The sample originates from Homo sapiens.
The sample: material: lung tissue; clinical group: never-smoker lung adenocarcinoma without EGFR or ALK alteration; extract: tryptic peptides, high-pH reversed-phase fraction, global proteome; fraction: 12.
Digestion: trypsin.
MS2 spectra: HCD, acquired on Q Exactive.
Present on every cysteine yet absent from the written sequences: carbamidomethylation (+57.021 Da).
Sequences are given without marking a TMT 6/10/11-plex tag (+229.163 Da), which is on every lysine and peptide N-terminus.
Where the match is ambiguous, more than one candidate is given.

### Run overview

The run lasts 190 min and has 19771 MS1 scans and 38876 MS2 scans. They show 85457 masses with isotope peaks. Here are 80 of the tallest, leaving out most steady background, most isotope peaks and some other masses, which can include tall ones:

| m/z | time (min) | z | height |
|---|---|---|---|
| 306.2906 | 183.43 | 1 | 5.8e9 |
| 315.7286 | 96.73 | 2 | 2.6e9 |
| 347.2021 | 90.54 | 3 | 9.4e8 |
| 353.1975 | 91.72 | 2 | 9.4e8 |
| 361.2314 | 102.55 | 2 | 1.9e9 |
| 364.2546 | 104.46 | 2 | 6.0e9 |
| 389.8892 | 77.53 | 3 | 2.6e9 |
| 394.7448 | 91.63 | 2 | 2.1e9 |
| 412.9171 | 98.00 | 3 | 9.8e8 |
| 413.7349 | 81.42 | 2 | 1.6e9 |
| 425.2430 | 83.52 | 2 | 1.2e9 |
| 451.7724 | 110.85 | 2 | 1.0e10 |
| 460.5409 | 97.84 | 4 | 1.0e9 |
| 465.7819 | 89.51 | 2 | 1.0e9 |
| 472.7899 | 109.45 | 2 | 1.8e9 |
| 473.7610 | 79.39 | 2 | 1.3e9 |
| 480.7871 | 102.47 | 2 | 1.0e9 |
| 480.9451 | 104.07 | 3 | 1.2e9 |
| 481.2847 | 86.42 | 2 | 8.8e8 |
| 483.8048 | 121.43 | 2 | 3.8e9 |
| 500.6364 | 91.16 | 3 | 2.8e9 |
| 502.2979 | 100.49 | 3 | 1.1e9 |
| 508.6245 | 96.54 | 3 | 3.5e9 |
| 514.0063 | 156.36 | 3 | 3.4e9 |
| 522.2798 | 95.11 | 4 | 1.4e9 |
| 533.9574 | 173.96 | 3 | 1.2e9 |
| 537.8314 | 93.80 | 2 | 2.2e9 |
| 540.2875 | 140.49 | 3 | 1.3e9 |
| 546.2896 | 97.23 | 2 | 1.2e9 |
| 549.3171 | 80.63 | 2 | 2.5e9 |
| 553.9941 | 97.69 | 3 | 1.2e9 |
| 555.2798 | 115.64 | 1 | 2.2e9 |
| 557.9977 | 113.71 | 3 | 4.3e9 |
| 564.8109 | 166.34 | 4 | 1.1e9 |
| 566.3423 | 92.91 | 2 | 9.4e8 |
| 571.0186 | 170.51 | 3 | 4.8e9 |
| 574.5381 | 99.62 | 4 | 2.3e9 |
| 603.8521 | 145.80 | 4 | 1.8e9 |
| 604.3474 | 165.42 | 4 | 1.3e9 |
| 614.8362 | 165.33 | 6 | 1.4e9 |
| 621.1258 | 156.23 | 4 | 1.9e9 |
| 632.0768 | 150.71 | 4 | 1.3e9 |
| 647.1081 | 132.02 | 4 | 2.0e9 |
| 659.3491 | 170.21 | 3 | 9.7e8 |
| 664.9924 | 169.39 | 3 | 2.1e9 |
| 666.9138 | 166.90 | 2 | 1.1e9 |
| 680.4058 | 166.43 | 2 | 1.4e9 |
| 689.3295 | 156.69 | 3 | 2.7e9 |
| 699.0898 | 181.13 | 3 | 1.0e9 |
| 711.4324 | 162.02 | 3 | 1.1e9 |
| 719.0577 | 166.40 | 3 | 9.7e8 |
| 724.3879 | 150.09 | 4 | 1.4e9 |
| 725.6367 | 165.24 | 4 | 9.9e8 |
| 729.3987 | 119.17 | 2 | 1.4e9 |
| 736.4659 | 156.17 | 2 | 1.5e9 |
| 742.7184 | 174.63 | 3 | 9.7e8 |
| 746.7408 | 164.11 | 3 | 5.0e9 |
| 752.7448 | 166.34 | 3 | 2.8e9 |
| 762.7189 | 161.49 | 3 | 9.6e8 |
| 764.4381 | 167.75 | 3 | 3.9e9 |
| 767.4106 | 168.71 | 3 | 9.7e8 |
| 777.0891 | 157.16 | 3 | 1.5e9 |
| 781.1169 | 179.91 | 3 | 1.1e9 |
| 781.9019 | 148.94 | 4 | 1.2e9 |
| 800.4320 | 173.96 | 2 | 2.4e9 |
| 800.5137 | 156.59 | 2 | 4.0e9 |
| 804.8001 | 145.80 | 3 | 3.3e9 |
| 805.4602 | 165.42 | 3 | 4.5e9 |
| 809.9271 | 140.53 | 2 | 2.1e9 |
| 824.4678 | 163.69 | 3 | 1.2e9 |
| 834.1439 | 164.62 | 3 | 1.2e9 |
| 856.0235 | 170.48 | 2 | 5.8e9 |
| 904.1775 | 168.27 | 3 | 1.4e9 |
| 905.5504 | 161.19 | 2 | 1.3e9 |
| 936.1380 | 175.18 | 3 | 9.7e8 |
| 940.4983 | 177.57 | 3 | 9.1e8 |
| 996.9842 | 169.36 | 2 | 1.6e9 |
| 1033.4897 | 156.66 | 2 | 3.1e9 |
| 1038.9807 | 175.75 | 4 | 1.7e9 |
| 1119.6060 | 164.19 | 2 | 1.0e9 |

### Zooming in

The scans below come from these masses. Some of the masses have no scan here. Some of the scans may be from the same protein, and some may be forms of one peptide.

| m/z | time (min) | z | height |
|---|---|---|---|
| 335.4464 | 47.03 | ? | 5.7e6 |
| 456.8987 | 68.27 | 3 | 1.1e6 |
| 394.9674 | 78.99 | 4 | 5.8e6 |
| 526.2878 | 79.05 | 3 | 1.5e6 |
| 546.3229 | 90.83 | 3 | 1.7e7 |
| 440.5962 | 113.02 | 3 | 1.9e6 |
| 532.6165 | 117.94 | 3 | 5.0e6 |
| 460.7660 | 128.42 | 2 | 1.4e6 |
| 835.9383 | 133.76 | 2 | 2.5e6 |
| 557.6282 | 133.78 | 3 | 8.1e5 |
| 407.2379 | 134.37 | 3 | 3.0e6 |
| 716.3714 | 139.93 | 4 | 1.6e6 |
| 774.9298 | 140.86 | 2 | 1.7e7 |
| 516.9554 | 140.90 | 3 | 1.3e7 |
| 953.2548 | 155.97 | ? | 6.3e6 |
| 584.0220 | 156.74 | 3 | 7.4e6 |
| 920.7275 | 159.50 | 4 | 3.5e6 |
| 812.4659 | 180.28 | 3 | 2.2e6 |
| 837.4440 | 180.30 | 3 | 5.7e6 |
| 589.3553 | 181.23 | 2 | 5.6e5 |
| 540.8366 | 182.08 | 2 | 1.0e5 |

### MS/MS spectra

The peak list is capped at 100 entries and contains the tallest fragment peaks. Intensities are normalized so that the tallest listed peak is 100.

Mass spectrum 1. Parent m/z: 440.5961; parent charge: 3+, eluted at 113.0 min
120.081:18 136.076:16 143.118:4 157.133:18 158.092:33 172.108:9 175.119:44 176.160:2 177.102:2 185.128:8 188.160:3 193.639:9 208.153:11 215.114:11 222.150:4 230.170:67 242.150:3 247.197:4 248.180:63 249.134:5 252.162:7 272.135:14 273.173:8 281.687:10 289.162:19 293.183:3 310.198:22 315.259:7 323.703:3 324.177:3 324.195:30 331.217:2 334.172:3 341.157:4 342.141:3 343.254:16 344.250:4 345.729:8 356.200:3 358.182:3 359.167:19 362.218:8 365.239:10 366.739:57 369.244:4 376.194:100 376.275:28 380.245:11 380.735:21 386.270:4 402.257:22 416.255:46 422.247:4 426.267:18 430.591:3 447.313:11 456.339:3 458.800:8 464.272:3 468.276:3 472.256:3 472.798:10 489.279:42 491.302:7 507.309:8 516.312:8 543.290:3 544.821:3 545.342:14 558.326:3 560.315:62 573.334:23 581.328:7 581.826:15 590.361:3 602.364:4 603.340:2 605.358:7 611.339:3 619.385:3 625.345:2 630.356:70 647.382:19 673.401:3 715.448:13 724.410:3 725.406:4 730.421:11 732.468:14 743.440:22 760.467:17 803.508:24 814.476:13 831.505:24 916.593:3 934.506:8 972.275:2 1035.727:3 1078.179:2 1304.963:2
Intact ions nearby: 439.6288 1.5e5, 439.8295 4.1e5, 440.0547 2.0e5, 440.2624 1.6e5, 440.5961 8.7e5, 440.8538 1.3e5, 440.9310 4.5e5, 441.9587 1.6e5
Shortlist: {"RGFGIAISGGR": "very high"}
Protein: Tight junction protein ZO-3 (TJP3, O95049)
Annotation:
- imm F, 120.081
- int IA-CO, 157.133
- y1-NH3, 158.092
- y1, 175.119
- int IA, 185.128
- b1^2, 193.639
- y2-NH3, 215.114
- b2^2, 222.150
- cleaved tag, 230.170
- int GIA, 242.150
- y3-NH3, 272.135
- y3, 289.162
- b4^2, 324.195
- y4-H2O, 358.182
- y4-NH3, 359.167
- y4, 376.194
- b5^2, 380.735
- b1, 386.270
- b6^2, 416.255
- b2-NH3, 426.267
- y5-NH3, 472.256
- b7^2, 472.798
- y5, 489.279
- b8-H2O^2, 507.309
- b8^2, 516.312
- y6-NH3, 543.290
- b9^2, 544.821
- y6, 560.315
- b10^2, 573.334
- b3, 590.361
- a4, 619.385
- b4-NH3, 630.356
- b4, 647.382
- y7, 673.401
- y8, 730.421
- a5, 732.468
- b5-NH3, 743.440
- b5, 760.467
- a6, 803.508
- b6-NH3, 814.476
- b6, 831.505
- y10, 934.506

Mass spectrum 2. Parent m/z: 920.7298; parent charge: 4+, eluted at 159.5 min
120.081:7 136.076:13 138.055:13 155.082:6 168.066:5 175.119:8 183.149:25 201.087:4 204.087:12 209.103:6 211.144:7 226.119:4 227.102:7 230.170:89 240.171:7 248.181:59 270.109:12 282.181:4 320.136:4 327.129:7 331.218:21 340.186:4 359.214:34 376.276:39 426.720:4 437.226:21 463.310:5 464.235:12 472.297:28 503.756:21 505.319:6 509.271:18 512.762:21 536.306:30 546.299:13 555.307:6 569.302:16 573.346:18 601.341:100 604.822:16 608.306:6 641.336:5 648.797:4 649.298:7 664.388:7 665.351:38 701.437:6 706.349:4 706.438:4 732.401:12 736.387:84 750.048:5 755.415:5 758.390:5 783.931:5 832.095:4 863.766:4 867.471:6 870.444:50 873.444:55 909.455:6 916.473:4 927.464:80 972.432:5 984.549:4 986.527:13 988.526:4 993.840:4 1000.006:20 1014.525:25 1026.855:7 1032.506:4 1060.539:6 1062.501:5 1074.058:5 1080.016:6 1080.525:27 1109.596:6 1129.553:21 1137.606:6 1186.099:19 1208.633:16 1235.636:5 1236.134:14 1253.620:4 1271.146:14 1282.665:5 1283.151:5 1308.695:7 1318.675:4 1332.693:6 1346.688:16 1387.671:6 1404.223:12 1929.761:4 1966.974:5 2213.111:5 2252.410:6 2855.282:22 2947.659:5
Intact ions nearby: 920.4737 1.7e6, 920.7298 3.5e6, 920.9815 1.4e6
Shortlist: {"ELEPGDGPIAVIVCPTRELCQQIHAECK selected as M+2": "very high"}
Protein: ATP-dependent RNA helicase DDX42 (DDX42, Q86XP3)
Annotation:
- int PG, 155.082
- int PI-CO, 183.149
- int AE, 201.087
- int HA, 209.103
- int PI, 211.144
- int EP, 227.102
- cleaved tag, 230.170
- int PGD, 270.109
- int PIA, 282.181
- int PGDG, 327.129
- a1, 331.218
- int LEP, 340.186
- b1, 359.214
- y1, 376.276
- y5^2, 437.226
- b2, 472.297
- y2, 536.306
- a3, 573.346
- b3, 601.341
- y3, 665.351
- y4, 736.387
- b5, 755.415
- y10^2, 758.390
- b6, 870.444
- y5, 873.444
- b7-H2O, 909.455
- b7, 927.464
- y6, 986.527
- y14^2, 1000.006
- y15^2, 1080.016
- y15^2 iso1, 1080.525
- y16^2, 1129.553
- b9, 1137.606
- y17^2, 1186.099
- b10, 1208.633
- y18^2, 1235.636
- y18^2 iso1, 1236.134
- y19^2, 1271.146
- b21^2, 1282.665
- y20-H2O^2, 1318.675
- b22^2, 1346.688

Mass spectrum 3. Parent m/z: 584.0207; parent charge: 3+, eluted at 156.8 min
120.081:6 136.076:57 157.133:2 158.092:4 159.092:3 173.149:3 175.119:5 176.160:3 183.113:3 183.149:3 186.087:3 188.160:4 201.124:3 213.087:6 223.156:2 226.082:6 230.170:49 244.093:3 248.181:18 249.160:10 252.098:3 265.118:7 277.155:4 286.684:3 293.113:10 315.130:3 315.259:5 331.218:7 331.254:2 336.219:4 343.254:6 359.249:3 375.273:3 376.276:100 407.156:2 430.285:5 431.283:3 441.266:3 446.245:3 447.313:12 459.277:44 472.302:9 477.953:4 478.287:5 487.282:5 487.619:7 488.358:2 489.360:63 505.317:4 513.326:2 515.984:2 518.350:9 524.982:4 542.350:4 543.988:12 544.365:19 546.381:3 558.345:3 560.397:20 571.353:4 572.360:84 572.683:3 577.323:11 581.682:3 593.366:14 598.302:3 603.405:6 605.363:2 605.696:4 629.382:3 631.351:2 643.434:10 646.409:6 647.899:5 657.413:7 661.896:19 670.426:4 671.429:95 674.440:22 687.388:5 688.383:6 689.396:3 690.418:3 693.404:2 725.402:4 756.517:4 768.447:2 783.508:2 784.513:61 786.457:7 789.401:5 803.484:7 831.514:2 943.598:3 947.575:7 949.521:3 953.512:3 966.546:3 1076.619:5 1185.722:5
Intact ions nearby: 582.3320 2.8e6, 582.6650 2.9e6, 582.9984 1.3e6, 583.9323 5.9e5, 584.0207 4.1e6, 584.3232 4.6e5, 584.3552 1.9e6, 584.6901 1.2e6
Shortlist: {"TQLVLYENALK": "very high"}
Protein: FH1/FH2 domain-containing protein 1 (FHOD1, Q9Y613)
Annotation:
- imm Y, 136.076
- int NA-CO, 158.092
- int NA, 186.087
- int EN-H2O, 226.082
- cleaved tag, 230.170
- int EN, 244.093
- int LY-CO, 249.160
- int YE-CO, 265.118
- int LY, 277.155
- int YE, 293.113
- int ENA, 315.130
- b1, 331.218
- y1-NH3, 359.249
- y1, 376.276
- int YEN, 407.156
- a2, 431.283
- b2-H2O, 441.266
- b2, 459.277
- y2, 489.360
- a3, 544.365
- y3, 560.397
- b3, 572.360
- a4, 643.434
- y4-NH3, 657.413
- b4, 671.429
- y4, 674.440
- a5, 756.517
- b5, 784.513
- y5-NH3, 786.457
- y5, 803.484
- b6, 947.575
- y6-NH3, 949.521
- y6, 966.546
- b7, 1076.619

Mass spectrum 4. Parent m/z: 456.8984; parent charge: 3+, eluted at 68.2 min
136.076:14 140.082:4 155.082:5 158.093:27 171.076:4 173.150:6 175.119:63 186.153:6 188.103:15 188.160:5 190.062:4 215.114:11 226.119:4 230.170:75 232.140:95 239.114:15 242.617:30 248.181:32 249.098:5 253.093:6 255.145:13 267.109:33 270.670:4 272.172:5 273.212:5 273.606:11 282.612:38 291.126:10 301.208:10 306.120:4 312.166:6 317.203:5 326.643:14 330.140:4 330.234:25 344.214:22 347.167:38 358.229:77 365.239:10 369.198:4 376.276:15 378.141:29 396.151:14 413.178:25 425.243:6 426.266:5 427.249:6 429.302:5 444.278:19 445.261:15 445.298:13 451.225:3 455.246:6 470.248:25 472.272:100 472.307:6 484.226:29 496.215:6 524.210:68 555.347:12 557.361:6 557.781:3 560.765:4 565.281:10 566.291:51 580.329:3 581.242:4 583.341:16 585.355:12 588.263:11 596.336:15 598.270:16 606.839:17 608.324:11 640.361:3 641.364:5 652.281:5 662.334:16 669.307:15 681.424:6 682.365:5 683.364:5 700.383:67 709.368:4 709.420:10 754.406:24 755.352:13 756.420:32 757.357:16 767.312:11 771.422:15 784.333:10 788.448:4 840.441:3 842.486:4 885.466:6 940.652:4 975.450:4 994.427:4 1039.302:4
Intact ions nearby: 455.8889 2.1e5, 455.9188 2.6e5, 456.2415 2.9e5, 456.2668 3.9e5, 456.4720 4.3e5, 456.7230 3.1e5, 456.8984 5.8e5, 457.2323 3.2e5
Shortlist: {"QNLDANHDGR": "very high"}
Protein: Protein S100-A16 (S100A16, Q96FQ6)
Annotation:
- y1-NH3, 158.093
- y1, 175.119
- y2-NH3, 215.114
- cleaved tag, 230.170
- y2, 232.140
- y4^2, 242.617
- int HD, 253.093
- y5-NH3^2, 291.126
- y6-NH3^2, 326.643
- y3-NH3, 330.140
- a1, 330.234
- y3, 347.167
- b1, 358.229
- a2, 444.278
- parent-NH3^3, 451.225
- b2-NH3, 455.246
- b2, 472.272
- y4, 484.226
- a3, 557.361
- b8-NH3^2, 560.765
- y5-NH3, 581.242
- b3, 585.355
- y5, 598.270
- y6-NH3, 652.281
- y6, 669.307
- b4, 700.383
- y7-NH3, 767.312
- b5, 771.422
- y7, 784.333
- b6, 885.466
- y9-NH3, 994.427

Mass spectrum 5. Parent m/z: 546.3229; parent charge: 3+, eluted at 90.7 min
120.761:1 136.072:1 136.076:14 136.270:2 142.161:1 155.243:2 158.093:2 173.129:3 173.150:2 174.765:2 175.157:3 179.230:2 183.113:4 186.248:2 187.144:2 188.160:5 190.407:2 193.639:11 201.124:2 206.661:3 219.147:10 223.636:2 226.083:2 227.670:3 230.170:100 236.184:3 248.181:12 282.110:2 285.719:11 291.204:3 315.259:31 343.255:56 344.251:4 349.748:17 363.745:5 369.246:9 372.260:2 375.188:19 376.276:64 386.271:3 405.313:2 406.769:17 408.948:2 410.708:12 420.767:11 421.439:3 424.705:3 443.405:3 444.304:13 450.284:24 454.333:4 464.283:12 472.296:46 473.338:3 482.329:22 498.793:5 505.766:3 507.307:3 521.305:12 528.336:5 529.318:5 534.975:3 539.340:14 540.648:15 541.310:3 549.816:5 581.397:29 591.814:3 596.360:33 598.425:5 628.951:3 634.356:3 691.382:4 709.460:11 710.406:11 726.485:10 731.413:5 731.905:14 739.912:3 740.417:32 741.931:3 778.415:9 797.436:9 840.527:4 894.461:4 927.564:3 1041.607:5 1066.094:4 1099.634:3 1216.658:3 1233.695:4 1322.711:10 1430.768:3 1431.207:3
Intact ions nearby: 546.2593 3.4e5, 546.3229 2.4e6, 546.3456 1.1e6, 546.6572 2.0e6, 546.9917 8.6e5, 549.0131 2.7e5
Shortlist: {"RIVQNSNGYK": "very high"}
Protein: UDP-glucose 6-dehydrogenase (UGDH, O60701)
Annotation:
- imm Y, 136.076
- b1^2, 193.639
- cleaved tag, 230.170
- b3-NH3^2, 291.204
- b4^2, 363.745
- y1, 376.276
- b1, 386.271
- b5^2, 420.767
- b6^2, 464.283
- b2-NH3, 482.329
- b7^2, 521.305
- y2, 539.340
- parent-NH3^3, 540.648
- b8^2, 549.816
- b3-NH3, 581.397
- y3, 596.360
- b3, 598.425
- b4-NH3, 709.460
- y4, 710.406
- b4, 726.485
- y5, 797.436
- b5, 840.527
- y6-NH3, 894.461
- b6, 927.564
- b7, 1041.607

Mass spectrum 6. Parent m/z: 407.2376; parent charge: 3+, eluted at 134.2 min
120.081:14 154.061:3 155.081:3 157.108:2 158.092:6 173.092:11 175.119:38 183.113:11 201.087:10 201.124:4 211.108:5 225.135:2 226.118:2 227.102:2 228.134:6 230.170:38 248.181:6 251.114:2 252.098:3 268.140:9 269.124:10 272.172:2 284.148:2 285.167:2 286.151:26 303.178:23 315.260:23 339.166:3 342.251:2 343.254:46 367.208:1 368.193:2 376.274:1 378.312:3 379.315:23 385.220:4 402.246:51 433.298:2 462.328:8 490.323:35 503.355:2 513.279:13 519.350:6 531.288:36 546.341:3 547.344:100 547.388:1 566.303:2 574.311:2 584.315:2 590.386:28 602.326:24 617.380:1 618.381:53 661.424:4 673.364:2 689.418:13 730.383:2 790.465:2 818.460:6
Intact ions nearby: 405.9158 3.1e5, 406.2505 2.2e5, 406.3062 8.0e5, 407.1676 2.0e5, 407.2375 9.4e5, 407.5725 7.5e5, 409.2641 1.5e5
Shortlist: {"LFGAAEVQR": "very high"}
Protein: Spectrin alpha chain, non-erythrocytic 1 (SPTAN1, Q13813)
Annotation:
- imm F, 120.081
- y1-H2O, 157.108
- y1-NH3, 158.092
- int AE-CO, 173.092
- y1, 175.119
- int AE, 201.087
- int VQ, 228.134
- cleaved tag, 230.170
- y2-H2O, 285.167
- y2-NH3, 286.151
- y2, 303.178
- a1, 315.260
- b1, 343.254
- y3-NH3, 385.220
- y3, 402.246
- a2, 462.328
- b2, 490.323
- y4-H2O, 513.279
- a3, 519.350
- y4, 531.288
- b3, 547.344
- y5-H2O, 584.315
- a4, 590.386
- y5, 602.326
- b4, 618.381
- a5, 661.424
- y6, 673.364
- b5, 689.418
- y7, 730.383
- a6, 790.465
- b6, 818.460

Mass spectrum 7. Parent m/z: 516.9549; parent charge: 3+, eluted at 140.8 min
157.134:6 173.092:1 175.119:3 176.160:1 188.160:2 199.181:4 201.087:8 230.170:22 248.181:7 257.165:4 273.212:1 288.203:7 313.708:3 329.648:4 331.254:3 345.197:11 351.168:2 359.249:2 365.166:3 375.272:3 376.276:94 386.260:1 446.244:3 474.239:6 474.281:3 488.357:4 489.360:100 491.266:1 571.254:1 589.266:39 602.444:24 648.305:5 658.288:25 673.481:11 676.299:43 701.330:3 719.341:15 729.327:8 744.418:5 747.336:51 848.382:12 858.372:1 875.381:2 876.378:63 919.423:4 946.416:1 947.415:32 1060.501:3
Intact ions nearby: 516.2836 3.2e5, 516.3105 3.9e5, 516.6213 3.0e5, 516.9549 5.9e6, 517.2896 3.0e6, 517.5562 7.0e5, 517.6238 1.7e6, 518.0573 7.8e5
Shortlist: {"DEDSAEALLK": "very high"}
Protein: Spectrin alpha chain, non-erythrocytic 1 (SPTAN1, Q13813)
Annotation:
- int AE-CO, 173.092
- int AE, 201.087
- cleaved tag, 230.170
- b1, 345.197
- y1-NH3, 359.249
- y1, 376.276
- a2, 446.244
- b2, 474.239
- y2, 489.360
- b3-H2O, 571.254
- b3, 589.266
- y3, 602.444
- a4, 648.305
- b4-H2O, 658.288
- y4, 673.481
- b4, 676.299
- a5, 719.341
- b5-H2O, 729.327
- b5, 747.336
- a6, 848.382
- b6-H2O, 858.372
- b6, 876.378
- a7, 919.423
- b7, 947.415
- b8, 1060.501

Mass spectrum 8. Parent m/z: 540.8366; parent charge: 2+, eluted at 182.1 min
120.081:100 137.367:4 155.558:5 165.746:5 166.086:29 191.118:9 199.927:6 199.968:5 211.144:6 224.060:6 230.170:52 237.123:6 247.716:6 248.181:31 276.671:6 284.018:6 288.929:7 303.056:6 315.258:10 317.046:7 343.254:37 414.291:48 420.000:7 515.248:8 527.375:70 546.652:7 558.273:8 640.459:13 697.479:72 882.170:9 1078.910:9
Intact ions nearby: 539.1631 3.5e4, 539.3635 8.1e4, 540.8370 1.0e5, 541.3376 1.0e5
Shortlist: {"IAILGFAF": "very high"}
Protein: UDP-glucose 6-dehydrogenase (UGDH, O60701)
Annotation:
- imm F, 120.081
- y1, 166.086
- cleaved tag, 230.170
- y2, 237.123
- a1, 315.258
- b1, 343.254
- b2, 414.291
- b3, 527.375
- b4, 640.459
- b5, 697.479

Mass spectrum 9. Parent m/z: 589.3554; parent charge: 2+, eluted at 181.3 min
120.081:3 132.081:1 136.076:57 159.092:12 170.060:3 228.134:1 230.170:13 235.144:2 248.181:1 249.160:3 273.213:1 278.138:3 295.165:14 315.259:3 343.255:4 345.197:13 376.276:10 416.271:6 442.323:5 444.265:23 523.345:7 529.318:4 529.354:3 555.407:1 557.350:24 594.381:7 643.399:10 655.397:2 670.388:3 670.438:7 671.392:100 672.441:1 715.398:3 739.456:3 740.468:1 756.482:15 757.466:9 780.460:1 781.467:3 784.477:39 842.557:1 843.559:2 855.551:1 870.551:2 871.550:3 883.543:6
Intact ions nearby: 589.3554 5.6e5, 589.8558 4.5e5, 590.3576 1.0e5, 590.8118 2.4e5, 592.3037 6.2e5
Shortlist: {"DVLNLVYL": "very high"}
Protein: UDP-glucose 6-dehydrogenase (UGDH, O60701)
Annotation:
- imm Y, 136.076
- int LN, 228.134
- cleaved tag, 230.170
- y2, 295.165
- b1, 345.197
- a2, 416.271
- b2, 444.265
- a3, 529.354
- b3, 557.350
- a4, 643.399
- b4, 671.392
- a5, 756.482
- b5, 784.477
- a6, 855.551
- b6, 883.543

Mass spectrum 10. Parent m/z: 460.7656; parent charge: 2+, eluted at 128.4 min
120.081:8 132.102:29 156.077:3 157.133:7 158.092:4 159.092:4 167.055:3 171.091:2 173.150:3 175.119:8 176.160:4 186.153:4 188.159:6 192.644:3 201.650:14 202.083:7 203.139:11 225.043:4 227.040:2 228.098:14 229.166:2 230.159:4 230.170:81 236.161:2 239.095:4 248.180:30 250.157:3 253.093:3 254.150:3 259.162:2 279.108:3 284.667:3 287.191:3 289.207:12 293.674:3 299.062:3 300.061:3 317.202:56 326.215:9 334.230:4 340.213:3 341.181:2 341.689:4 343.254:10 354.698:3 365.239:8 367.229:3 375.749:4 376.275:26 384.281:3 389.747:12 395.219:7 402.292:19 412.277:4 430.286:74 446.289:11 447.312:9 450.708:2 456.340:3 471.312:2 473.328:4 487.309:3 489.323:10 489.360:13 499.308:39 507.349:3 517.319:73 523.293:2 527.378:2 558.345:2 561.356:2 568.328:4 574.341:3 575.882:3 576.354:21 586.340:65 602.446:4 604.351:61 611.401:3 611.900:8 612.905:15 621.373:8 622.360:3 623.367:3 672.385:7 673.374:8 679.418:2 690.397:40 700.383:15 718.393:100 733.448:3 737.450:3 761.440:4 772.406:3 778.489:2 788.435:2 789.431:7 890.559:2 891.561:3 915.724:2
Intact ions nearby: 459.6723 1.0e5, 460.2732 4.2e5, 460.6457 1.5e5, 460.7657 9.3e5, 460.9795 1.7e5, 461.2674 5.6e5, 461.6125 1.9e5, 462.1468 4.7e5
Shortlist: {"SISSNAL": "very high"}
Protein: Phosphatidylinositol-3,5-bisphosphate 3-phosphatase MTMR14 (MTMR14, Q8NCE2)
Annotation:
- y1, 132.102
- int SN, 202.083
- y2, 203.139
- cleaved tag, 230.170
- a1, 289.207
- b1, 317.202
- a2, 402.292
- b2-H2O, 412.277
- b2, 430.286
- a3, 489.323
- b3-H2O, 499.308
- b3, 517.319
- a4, 576.354
- b4-H2O, 586.340
- b4, 604.351
- a5, 690.397
- b5-H2O, 700.383
- b5, 718.393
- a6, 761.440
- b6-NH3, 772.406
- b6, 789.431

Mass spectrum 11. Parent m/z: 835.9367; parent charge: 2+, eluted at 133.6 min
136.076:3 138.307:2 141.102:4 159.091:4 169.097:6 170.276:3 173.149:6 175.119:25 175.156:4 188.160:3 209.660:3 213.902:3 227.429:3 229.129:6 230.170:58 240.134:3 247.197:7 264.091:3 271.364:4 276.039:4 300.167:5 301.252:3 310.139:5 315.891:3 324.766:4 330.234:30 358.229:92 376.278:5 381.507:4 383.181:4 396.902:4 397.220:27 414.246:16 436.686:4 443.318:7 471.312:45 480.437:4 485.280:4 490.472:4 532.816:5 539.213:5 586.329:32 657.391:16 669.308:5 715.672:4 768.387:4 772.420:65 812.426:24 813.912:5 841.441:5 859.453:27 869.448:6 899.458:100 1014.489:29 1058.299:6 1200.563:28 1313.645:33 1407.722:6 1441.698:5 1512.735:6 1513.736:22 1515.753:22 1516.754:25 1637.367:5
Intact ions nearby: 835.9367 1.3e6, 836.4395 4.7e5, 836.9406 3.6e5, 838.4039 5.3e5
Shortlist: {"QLWDSPETAPAAR": "very high"}
Protein: FH1/FH2 domain-containing protein 1 (FHOD1, Q9Y613)
Annotation:
- int AP-CO, 141.102
- imm W, 159.091
- int AP, 169.097
- y1, 175.119
- y2-NH3, 229.129
- cleaved tag, 230.170
- int APA, 240.134
- y3-NH3, 300.167
- a1, 330.234
- b1, 358.229
- y4-NH3, 397.220
- y4, 414.246
- a2, 443.318
- b2, 471.312
- y5, 485.280
- y6, 586.329
- b3, 657.391
- b4, 772.420
- y8, 812.426
- b5-H2O, 841.441
- b5, 859.453
- y9, 899.458
- y10, 1014.489
- y11, 1200.563
- y12, 1313.645
- b11-H2O, 1407.722

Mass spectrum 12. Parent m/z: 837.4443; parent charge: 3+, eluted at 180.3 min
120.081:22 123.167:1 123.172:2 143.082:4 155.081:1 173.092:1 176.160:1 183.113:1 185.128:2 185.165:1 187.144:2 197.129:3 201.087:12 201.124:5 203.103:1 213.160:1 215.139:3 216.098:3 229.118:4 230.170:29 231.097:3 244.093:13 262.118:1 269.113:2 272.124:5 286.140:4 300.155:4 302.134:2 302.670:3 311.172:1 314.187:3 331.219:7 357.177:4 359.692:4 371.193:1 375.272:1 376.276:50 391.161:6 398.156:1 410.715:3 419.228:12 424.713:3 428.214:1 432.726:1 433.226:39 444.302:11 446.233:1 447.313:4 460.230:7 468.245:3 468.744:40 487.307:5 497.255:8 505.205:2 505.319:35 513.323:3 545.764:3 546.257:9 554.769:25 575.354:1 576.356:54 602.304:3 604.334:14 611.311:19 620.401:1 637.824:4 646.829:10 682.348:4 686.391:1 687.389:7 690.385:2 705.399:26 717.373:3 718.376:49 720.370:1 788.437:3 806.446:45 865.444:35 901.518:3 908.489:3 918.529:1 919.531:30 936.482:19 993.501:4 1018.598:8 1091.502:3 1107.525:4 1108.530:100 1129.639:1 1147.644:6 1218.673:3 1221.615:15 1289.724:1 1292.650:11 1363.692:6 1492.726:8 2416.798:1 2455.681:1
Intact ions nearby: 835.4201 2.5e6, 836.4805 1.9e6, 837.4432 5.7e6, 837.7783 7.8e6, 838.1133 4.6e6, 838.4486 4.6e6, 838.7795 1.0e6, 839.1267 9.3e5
Shortlist: {"TLCNFAGDLAAEVITEAEK": "very high"}
Protein: A-kinase anchor protein 11 (AKAP11, Q9UKA4)
Annotation:
- imm F, 120.081
- int AA, 143.082
- int AE-CO, 173.092
- int LA, 185.128
- int VI-CO, 185.165
- int IT-CO, 187.144
- int IT-H2O, 197.129
- int AE, 201.087
- int DL-CO, 201.124
- int TE-CO, 203.103
- int VI, 213.160
- int IT, 215.139
- int DL, 229.118
- cleaved tag, 230.170
- int TE, 231.097
- int AGD, 244.093
- int NF, 262.118
- int AAE, 272.124
- int GDL, 286.140
- int DLA, 300.155
- int TEA, 302.134
- b1, 331.219
- int AGDL, 357.177
- int DLAA, 371.193
- y1, 376.276
- int FAGD, 391.161
- b2, 444.302
- y2-H2O, 487.307
- y2, 505.319
- y3, 576.356
- b3, 604.334
- y4-H2O, 687.389
- a4, 690.385
- y4, 705.399
- b4, 718.376
- y5-H2O, 788.437
- y5, 806.446
- b5, 865.444
- y6-H2O, 901.518
- a6, 908.489
- y6, 919.531
- b6, 936.482
- b7, 993.501
- y7, 1018.598
- b8-NH3, 1091.502
- b8, 1108.530
- y8-H2O, 1129.639
- y8, 1147.644
- y9, 1218.673
- b9, 1221.615
- y10, 1289.724
- b10, 1292.650
- b11, 1363.692
- b12, 1492.726

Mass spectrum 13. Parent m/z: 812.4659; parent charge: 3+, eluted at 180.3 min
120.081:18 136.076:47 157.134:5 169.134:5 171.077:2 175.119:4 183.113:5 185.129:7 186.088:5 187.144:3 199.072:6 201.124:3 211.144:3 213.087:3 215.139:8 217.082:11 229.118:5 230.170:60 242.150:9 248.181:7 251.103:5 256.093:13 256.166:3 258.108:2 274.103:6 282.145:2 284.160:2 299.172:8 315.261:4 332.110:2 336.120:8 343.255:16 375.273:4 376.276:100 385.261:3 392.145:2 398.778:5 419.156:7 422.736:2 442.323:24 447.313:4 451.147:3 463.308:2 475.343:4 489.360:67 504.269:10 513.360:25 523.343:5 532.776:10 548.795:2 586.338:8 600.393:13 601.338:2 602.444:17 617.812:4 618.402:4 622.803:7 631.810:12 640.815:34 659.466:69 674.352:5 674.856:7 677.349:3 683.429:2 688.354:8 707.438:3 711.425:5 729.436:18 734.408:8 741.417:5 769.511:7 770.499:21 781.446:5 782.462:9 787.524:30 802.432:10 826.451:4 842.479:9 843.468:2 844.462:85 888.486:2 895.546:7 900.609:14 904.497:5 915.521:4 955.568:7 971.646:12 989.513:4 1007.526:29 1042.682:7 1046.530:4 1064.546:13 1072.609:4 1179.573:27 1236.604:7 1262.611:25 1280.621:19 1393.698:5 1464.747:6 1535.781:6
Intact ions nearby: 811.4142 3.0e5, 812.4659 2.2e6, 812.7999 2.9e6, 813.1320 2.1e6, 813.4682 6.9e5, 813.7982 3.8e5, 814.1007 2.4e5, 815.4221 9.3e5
Shortlist: {"LVASEDYGDTLAAIQGLLK": "very high"}
Protein: Spectrin alpha chain, non-erythrocytic 1 (SPTAN1, Q13813)
Annotation:
- imm Y, 136.076
- int LA-CO, 157.134
- int LA, 185.129
- int QG, 186.088
- int TL-CO, 187.144
- int SE-H2O, 199.072
- int TL, 215.139
- int SE, 217.082
- cleaved tag, 230.170
- int IQ, 242.150
- int GDT-H2O, 256.093
- int LAA, 256.166
- int GDT, 274.103
- int IQG, 299.172
- a1, 315.261
- int SED, 332.110
- int DYG, 336.120
- b1, 343.255
- y1, 376.276
- b2, 442.323
- int DYGD, 451.147
- y2, 489.360
- b3, 513.360
- b4, 600.393
- y3, 602.444
- y4, 659.466
- b5-H2O, 711.425
- b5, 729.436
- y5-NH3, 770.499
- y5, 787.524
- b6-H2O, 826.451
- b6, 844.462
- y6, 900.609
- y7, 971.646
- b7-H2O, 989.513
- b7, 1007.526
- y8, 1042.682
- b8-H2O, 1046.530
- b8, 1064.546
- b9, 1179.573
- b10-H2O, 1262.611
- b10, 1280.621
- b11, 1393.698
- b12, 1464.747
- b13, 1535.781

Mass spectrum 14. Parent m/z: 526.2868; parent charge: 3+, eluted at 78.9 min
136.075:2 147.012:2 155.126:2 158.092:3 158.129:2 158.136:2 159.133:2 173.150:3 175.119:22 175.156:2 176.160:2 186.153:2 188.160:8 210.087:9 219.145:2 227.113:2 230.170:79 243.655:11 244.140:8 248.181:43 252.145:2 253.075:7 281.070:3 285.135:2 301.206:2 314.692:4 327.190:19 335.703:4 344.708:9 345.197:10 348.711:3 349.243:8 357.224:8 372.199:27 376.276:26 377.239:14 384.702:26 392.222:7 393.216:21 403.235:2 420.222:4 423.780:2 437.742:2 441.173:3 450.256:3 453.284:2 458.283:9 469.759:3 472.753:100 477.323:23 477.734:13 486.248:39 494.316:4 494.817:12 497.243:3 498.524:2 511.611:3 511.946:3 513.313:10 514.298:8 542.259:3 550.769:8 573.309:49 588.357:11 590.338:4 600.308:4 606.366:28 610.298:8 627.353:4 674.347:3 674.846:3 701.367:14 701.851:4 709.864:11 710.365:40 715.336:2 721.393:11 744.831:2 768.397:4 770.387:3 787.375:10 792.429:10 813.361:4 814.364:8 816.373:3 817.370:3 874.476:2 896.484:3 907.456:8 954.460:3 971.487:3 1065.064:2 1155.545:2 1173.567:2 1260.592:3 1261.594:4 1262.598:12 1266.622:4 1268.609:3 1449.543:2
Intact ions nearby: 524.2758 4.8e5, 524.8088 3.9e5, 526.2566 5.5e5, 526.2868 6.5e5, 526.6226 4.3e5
Shortlist: {"FHRDADETK": "very high"}
Protein: Spectrin alpha chain, non-erythrocytic 1 (SPTAN1, Q13813)
Annotation:
- cleaved tag, 230.170
- b3-NH3^2, 327.190
- b3^2, 335.703
- a1, 349.243
- y1, 376.276
- b1, 377.239
- b4-NH3^2, 384.702
- b4^2, 393.216
- b5-NH3^2, 420.222
- y2, 477.323
- b6-NH3^2, 477.734
- b6^2, 486.248
- b2, 514.298
- b7-NH3^2, 542.259
- b7^2, 550.769
- y3-H2O, 588.357
- y3, 606.366
- y4, 721.393
- b4-NH3, 768.397
- y5, 792.429
- y6, 907.456
- b6-NH3, 954.460
- b6, 971.487

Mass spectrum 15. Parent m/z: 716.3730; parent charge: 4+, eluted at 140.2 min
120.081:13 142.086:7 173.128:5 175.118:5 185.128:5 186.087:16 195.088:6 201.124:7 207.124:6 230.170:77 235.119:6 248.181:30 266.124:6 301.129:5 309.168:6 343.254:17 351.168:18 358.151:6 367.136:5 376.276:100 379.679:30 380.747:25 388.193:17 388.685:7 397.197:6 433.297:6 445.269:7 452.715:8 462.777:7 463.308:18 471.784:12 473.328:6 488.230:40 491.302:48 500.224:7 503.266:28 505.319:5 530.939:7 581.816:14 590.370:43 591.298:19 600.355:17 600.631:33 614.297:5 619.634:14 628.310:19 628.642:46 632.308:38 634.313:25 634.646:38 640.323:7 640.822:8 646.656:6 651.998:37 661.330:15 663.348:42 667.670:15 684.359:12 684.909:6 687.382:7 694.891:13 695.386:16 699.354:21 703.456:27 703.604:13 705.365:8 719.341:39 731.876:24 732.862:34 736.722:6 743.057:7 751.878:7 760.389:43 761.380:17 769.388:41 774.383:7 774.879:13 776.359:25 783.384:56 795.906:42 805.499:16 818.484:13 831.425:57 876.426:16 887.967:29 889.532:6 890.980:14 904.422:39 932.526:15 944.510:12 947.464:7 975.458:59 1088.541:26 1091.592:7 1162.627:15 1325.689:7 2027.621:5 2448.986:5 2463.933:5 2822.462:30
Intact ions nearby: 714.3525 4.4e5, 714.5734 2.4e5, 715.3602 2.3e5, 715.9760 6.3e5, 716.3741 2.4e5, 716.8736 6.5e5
Shortlist: {"SADESGQALLAAGHYASDEVREK": "very high"}
Protein: Spectrin alpha chain, non-erythrocytic 1 (SPTAN1, Q13813)
Annotation:
- cleaved tag, 230.170
- int AGH, 266.124
- int GHY, 358.151
- y1, 376.276
- y4^2, 380.747
- y5^2, 445.269
- b3, 503.266
- y2, 505.319
- y12^3, 530.939
- y8^2, 581.816
- b4-H2O, 614.297
- b4, 632.308
- y9^2, 663.348
- b5, 719.341
- y10^2, 731.876
- y11-NH3^2, 751.878
- y11^2, 760.389
- b14^2, 769.388
- b6, 776.359
- y12^2, 795.906
- y13^2, 831.425
- a7, 876.426
- y14^2, 887.967
- y5, 889.532
- b7, 904.422
- y15^2, 944.510
- a8, 947.464
- b8, 975.458
- b9, 1088.541
- y7, 1091.592
- y8, 1162.627
- y9, 1325.689

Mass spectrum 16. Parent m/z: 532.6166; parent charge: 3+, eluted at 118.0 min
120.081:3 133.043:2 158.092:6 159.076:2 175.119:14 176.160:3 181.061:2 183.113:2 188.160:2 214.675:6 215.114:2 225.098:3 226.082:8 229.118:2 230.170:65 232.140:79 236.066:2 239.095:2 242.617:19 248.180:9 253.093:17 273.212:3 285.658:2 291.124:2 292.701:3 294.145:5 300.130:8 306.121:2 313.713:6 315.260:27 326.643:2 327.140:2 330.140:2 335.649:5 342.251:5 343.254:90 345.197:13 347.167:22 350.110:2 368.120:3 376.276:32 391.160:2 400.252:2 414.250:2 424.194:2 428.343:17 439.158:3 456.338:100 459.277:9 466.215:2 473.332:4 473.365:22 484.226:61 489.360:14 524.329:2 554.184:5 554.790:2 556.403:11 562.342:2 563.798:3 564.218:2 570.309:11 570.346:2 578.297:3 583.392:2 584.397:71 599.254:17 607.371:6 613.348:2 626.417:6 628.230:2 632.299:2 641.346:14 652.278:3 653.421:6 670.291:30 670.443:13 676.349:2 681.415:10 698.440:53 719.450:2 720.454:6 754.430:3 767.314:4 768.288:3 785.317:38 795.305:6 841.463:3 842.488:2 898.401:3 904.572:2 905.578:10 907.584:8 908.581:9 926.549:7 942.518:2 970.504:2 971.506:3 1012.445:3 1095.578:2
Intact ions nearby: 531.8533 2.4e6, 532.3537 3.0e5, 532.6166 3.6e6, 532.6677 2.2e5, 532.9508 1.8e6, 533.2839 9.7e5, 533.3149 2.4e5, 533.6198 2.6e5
Relative to scan 4, this peptide measures about 227.15 Da heavier. Shared peaks include that scan's y1, y2, y3, y4 and y4^2.
Shortlist: {"LIQNLDAN(+0.98)HDGR": "very high"}
Protein: Protein S100-A16 (S100A16, Q96FQ6)
Annotation:
- y1-NH3, 158.092
- y1, 175.119
- y2-NH3, 215.114
- int N(+0.98)H-CO, 225.098
- int LD, 229.118
- cleaved tag, 230.170
- y2, 232.140
- y4^2, 242.617
- int N(+0.98)H, 253.093
- y5-H2O^2, 291.124
- y5^2, 300.130
- a1, 315.260
- y6-H2O^2, 326.643
- y3-NH3, 330.140
- y6^2, 335.649
- b1, 343.254
- y3, 347.167
- int N(+0.98)HD, 368.120
- a2, 428.343
- int DAN(+0.98)H, 439.158
- b2, 456.338
- y4-H2O, 466.215
- y4, 484.226
- a3, 556.403
- b3, 584.397
- y5, 599.254
- y6-H2O, 652.278
- y6, 670.291
- a4, 670.443
- b4-NH3, 681.415
- b4, 698.440
- y7-NH3, 768.288
- y7, 785.317
- y8, 898.401
- b6, 926.549
- y9, 1012.445

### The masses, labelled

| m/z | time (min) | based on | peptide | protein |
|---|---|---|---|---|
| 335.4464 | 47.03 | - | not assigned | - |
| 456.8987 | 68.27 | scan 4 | QNLDANHDGR | S100A16 |
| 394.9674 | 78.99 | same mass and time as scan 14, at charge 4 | FHRDADETK | SPTAN1 |
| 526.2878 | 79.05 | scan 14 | FHRDADETK | SPTAN1 |
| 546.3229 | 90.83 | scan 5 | RIVQNSNGYK | UGDH |
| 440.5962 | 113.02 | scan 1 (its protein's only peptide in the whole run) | RGFGIAISGGR | TJP3 (rests on one peptide) |
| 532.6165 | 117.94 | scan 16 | LIQNLDAN(+0.98)HDGR | S100A16 |
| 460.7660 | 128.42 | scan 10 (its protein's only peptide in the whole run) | SISSNAL | MTMR14 (rests on one peptide) |
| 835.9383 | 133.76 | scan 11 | QLWDSPETAPAAR | FHOD1 |
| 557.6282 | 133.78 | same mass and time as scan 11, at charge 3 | QLWDSPETAPAAR | FHOD1 |
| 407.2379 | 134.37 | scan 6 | LFGAAEVQR | SPTAN1 |
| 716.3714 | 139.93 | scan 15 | SADESGQALLAAGHYASDEVREK | SPTAN1 |
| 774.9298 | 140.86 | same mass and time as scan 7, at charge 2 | DEDSAEALLK | SPTAN1 |
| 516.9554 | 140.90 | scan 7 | DEDSAEALLK | SPTAN1 |
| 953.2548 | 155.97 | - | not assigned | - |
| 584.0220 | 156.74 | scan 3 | TQLVLYENALK | FHOD1 |
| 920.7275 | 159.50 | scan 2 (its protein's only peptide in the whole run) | ELEPGDGPIAVIVCPTRELCQQIHAECK selected as M+2 | DDX42 (rests on one peptide) |
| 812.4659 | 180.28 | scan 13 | LVASEDYGDTLAAIQGLLK | SPTAN1 |
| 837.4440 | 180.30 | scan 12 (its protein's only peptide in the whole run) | TLCNFAGDLAAEVITEAEK | AKAP11 (rests on one peptide) |
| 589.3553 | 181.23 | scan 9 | DVLNLVYL | UGDH |
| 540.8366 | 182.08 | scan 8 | IAILGFAF | UGDH |

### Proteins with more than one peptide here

- Scans 3 and 11: 2 peptides of FH1/FH2 domain-containing protein 1 (FHOD1, Q9Y613). These scans cover residues 325-335 and 482-494 of its 1164 residues.
- Scans 4 and 16: 2 peptides of Protein S100-A16 (S100A16, Q96FQ6). These scans cover residues 62-73 of its 103 residues.
- Scans 5, 8 and 9: 3 peptides of UDP-glucose 6-dehydrogenase (UGDH, O60701). These scans cover residues 115-124, 280-287 and 331-338 of its 494 residues.
- Scans 6, 7, 13, 14 and 15: 5 peptides of Spectrin alpha chain, non-erythrocytic 1 (SPTAN1, Q13813). These scans cover residues 251-259, 419-441, 921-930, 1238-1246 and 1892-1910 of its 2472 residues.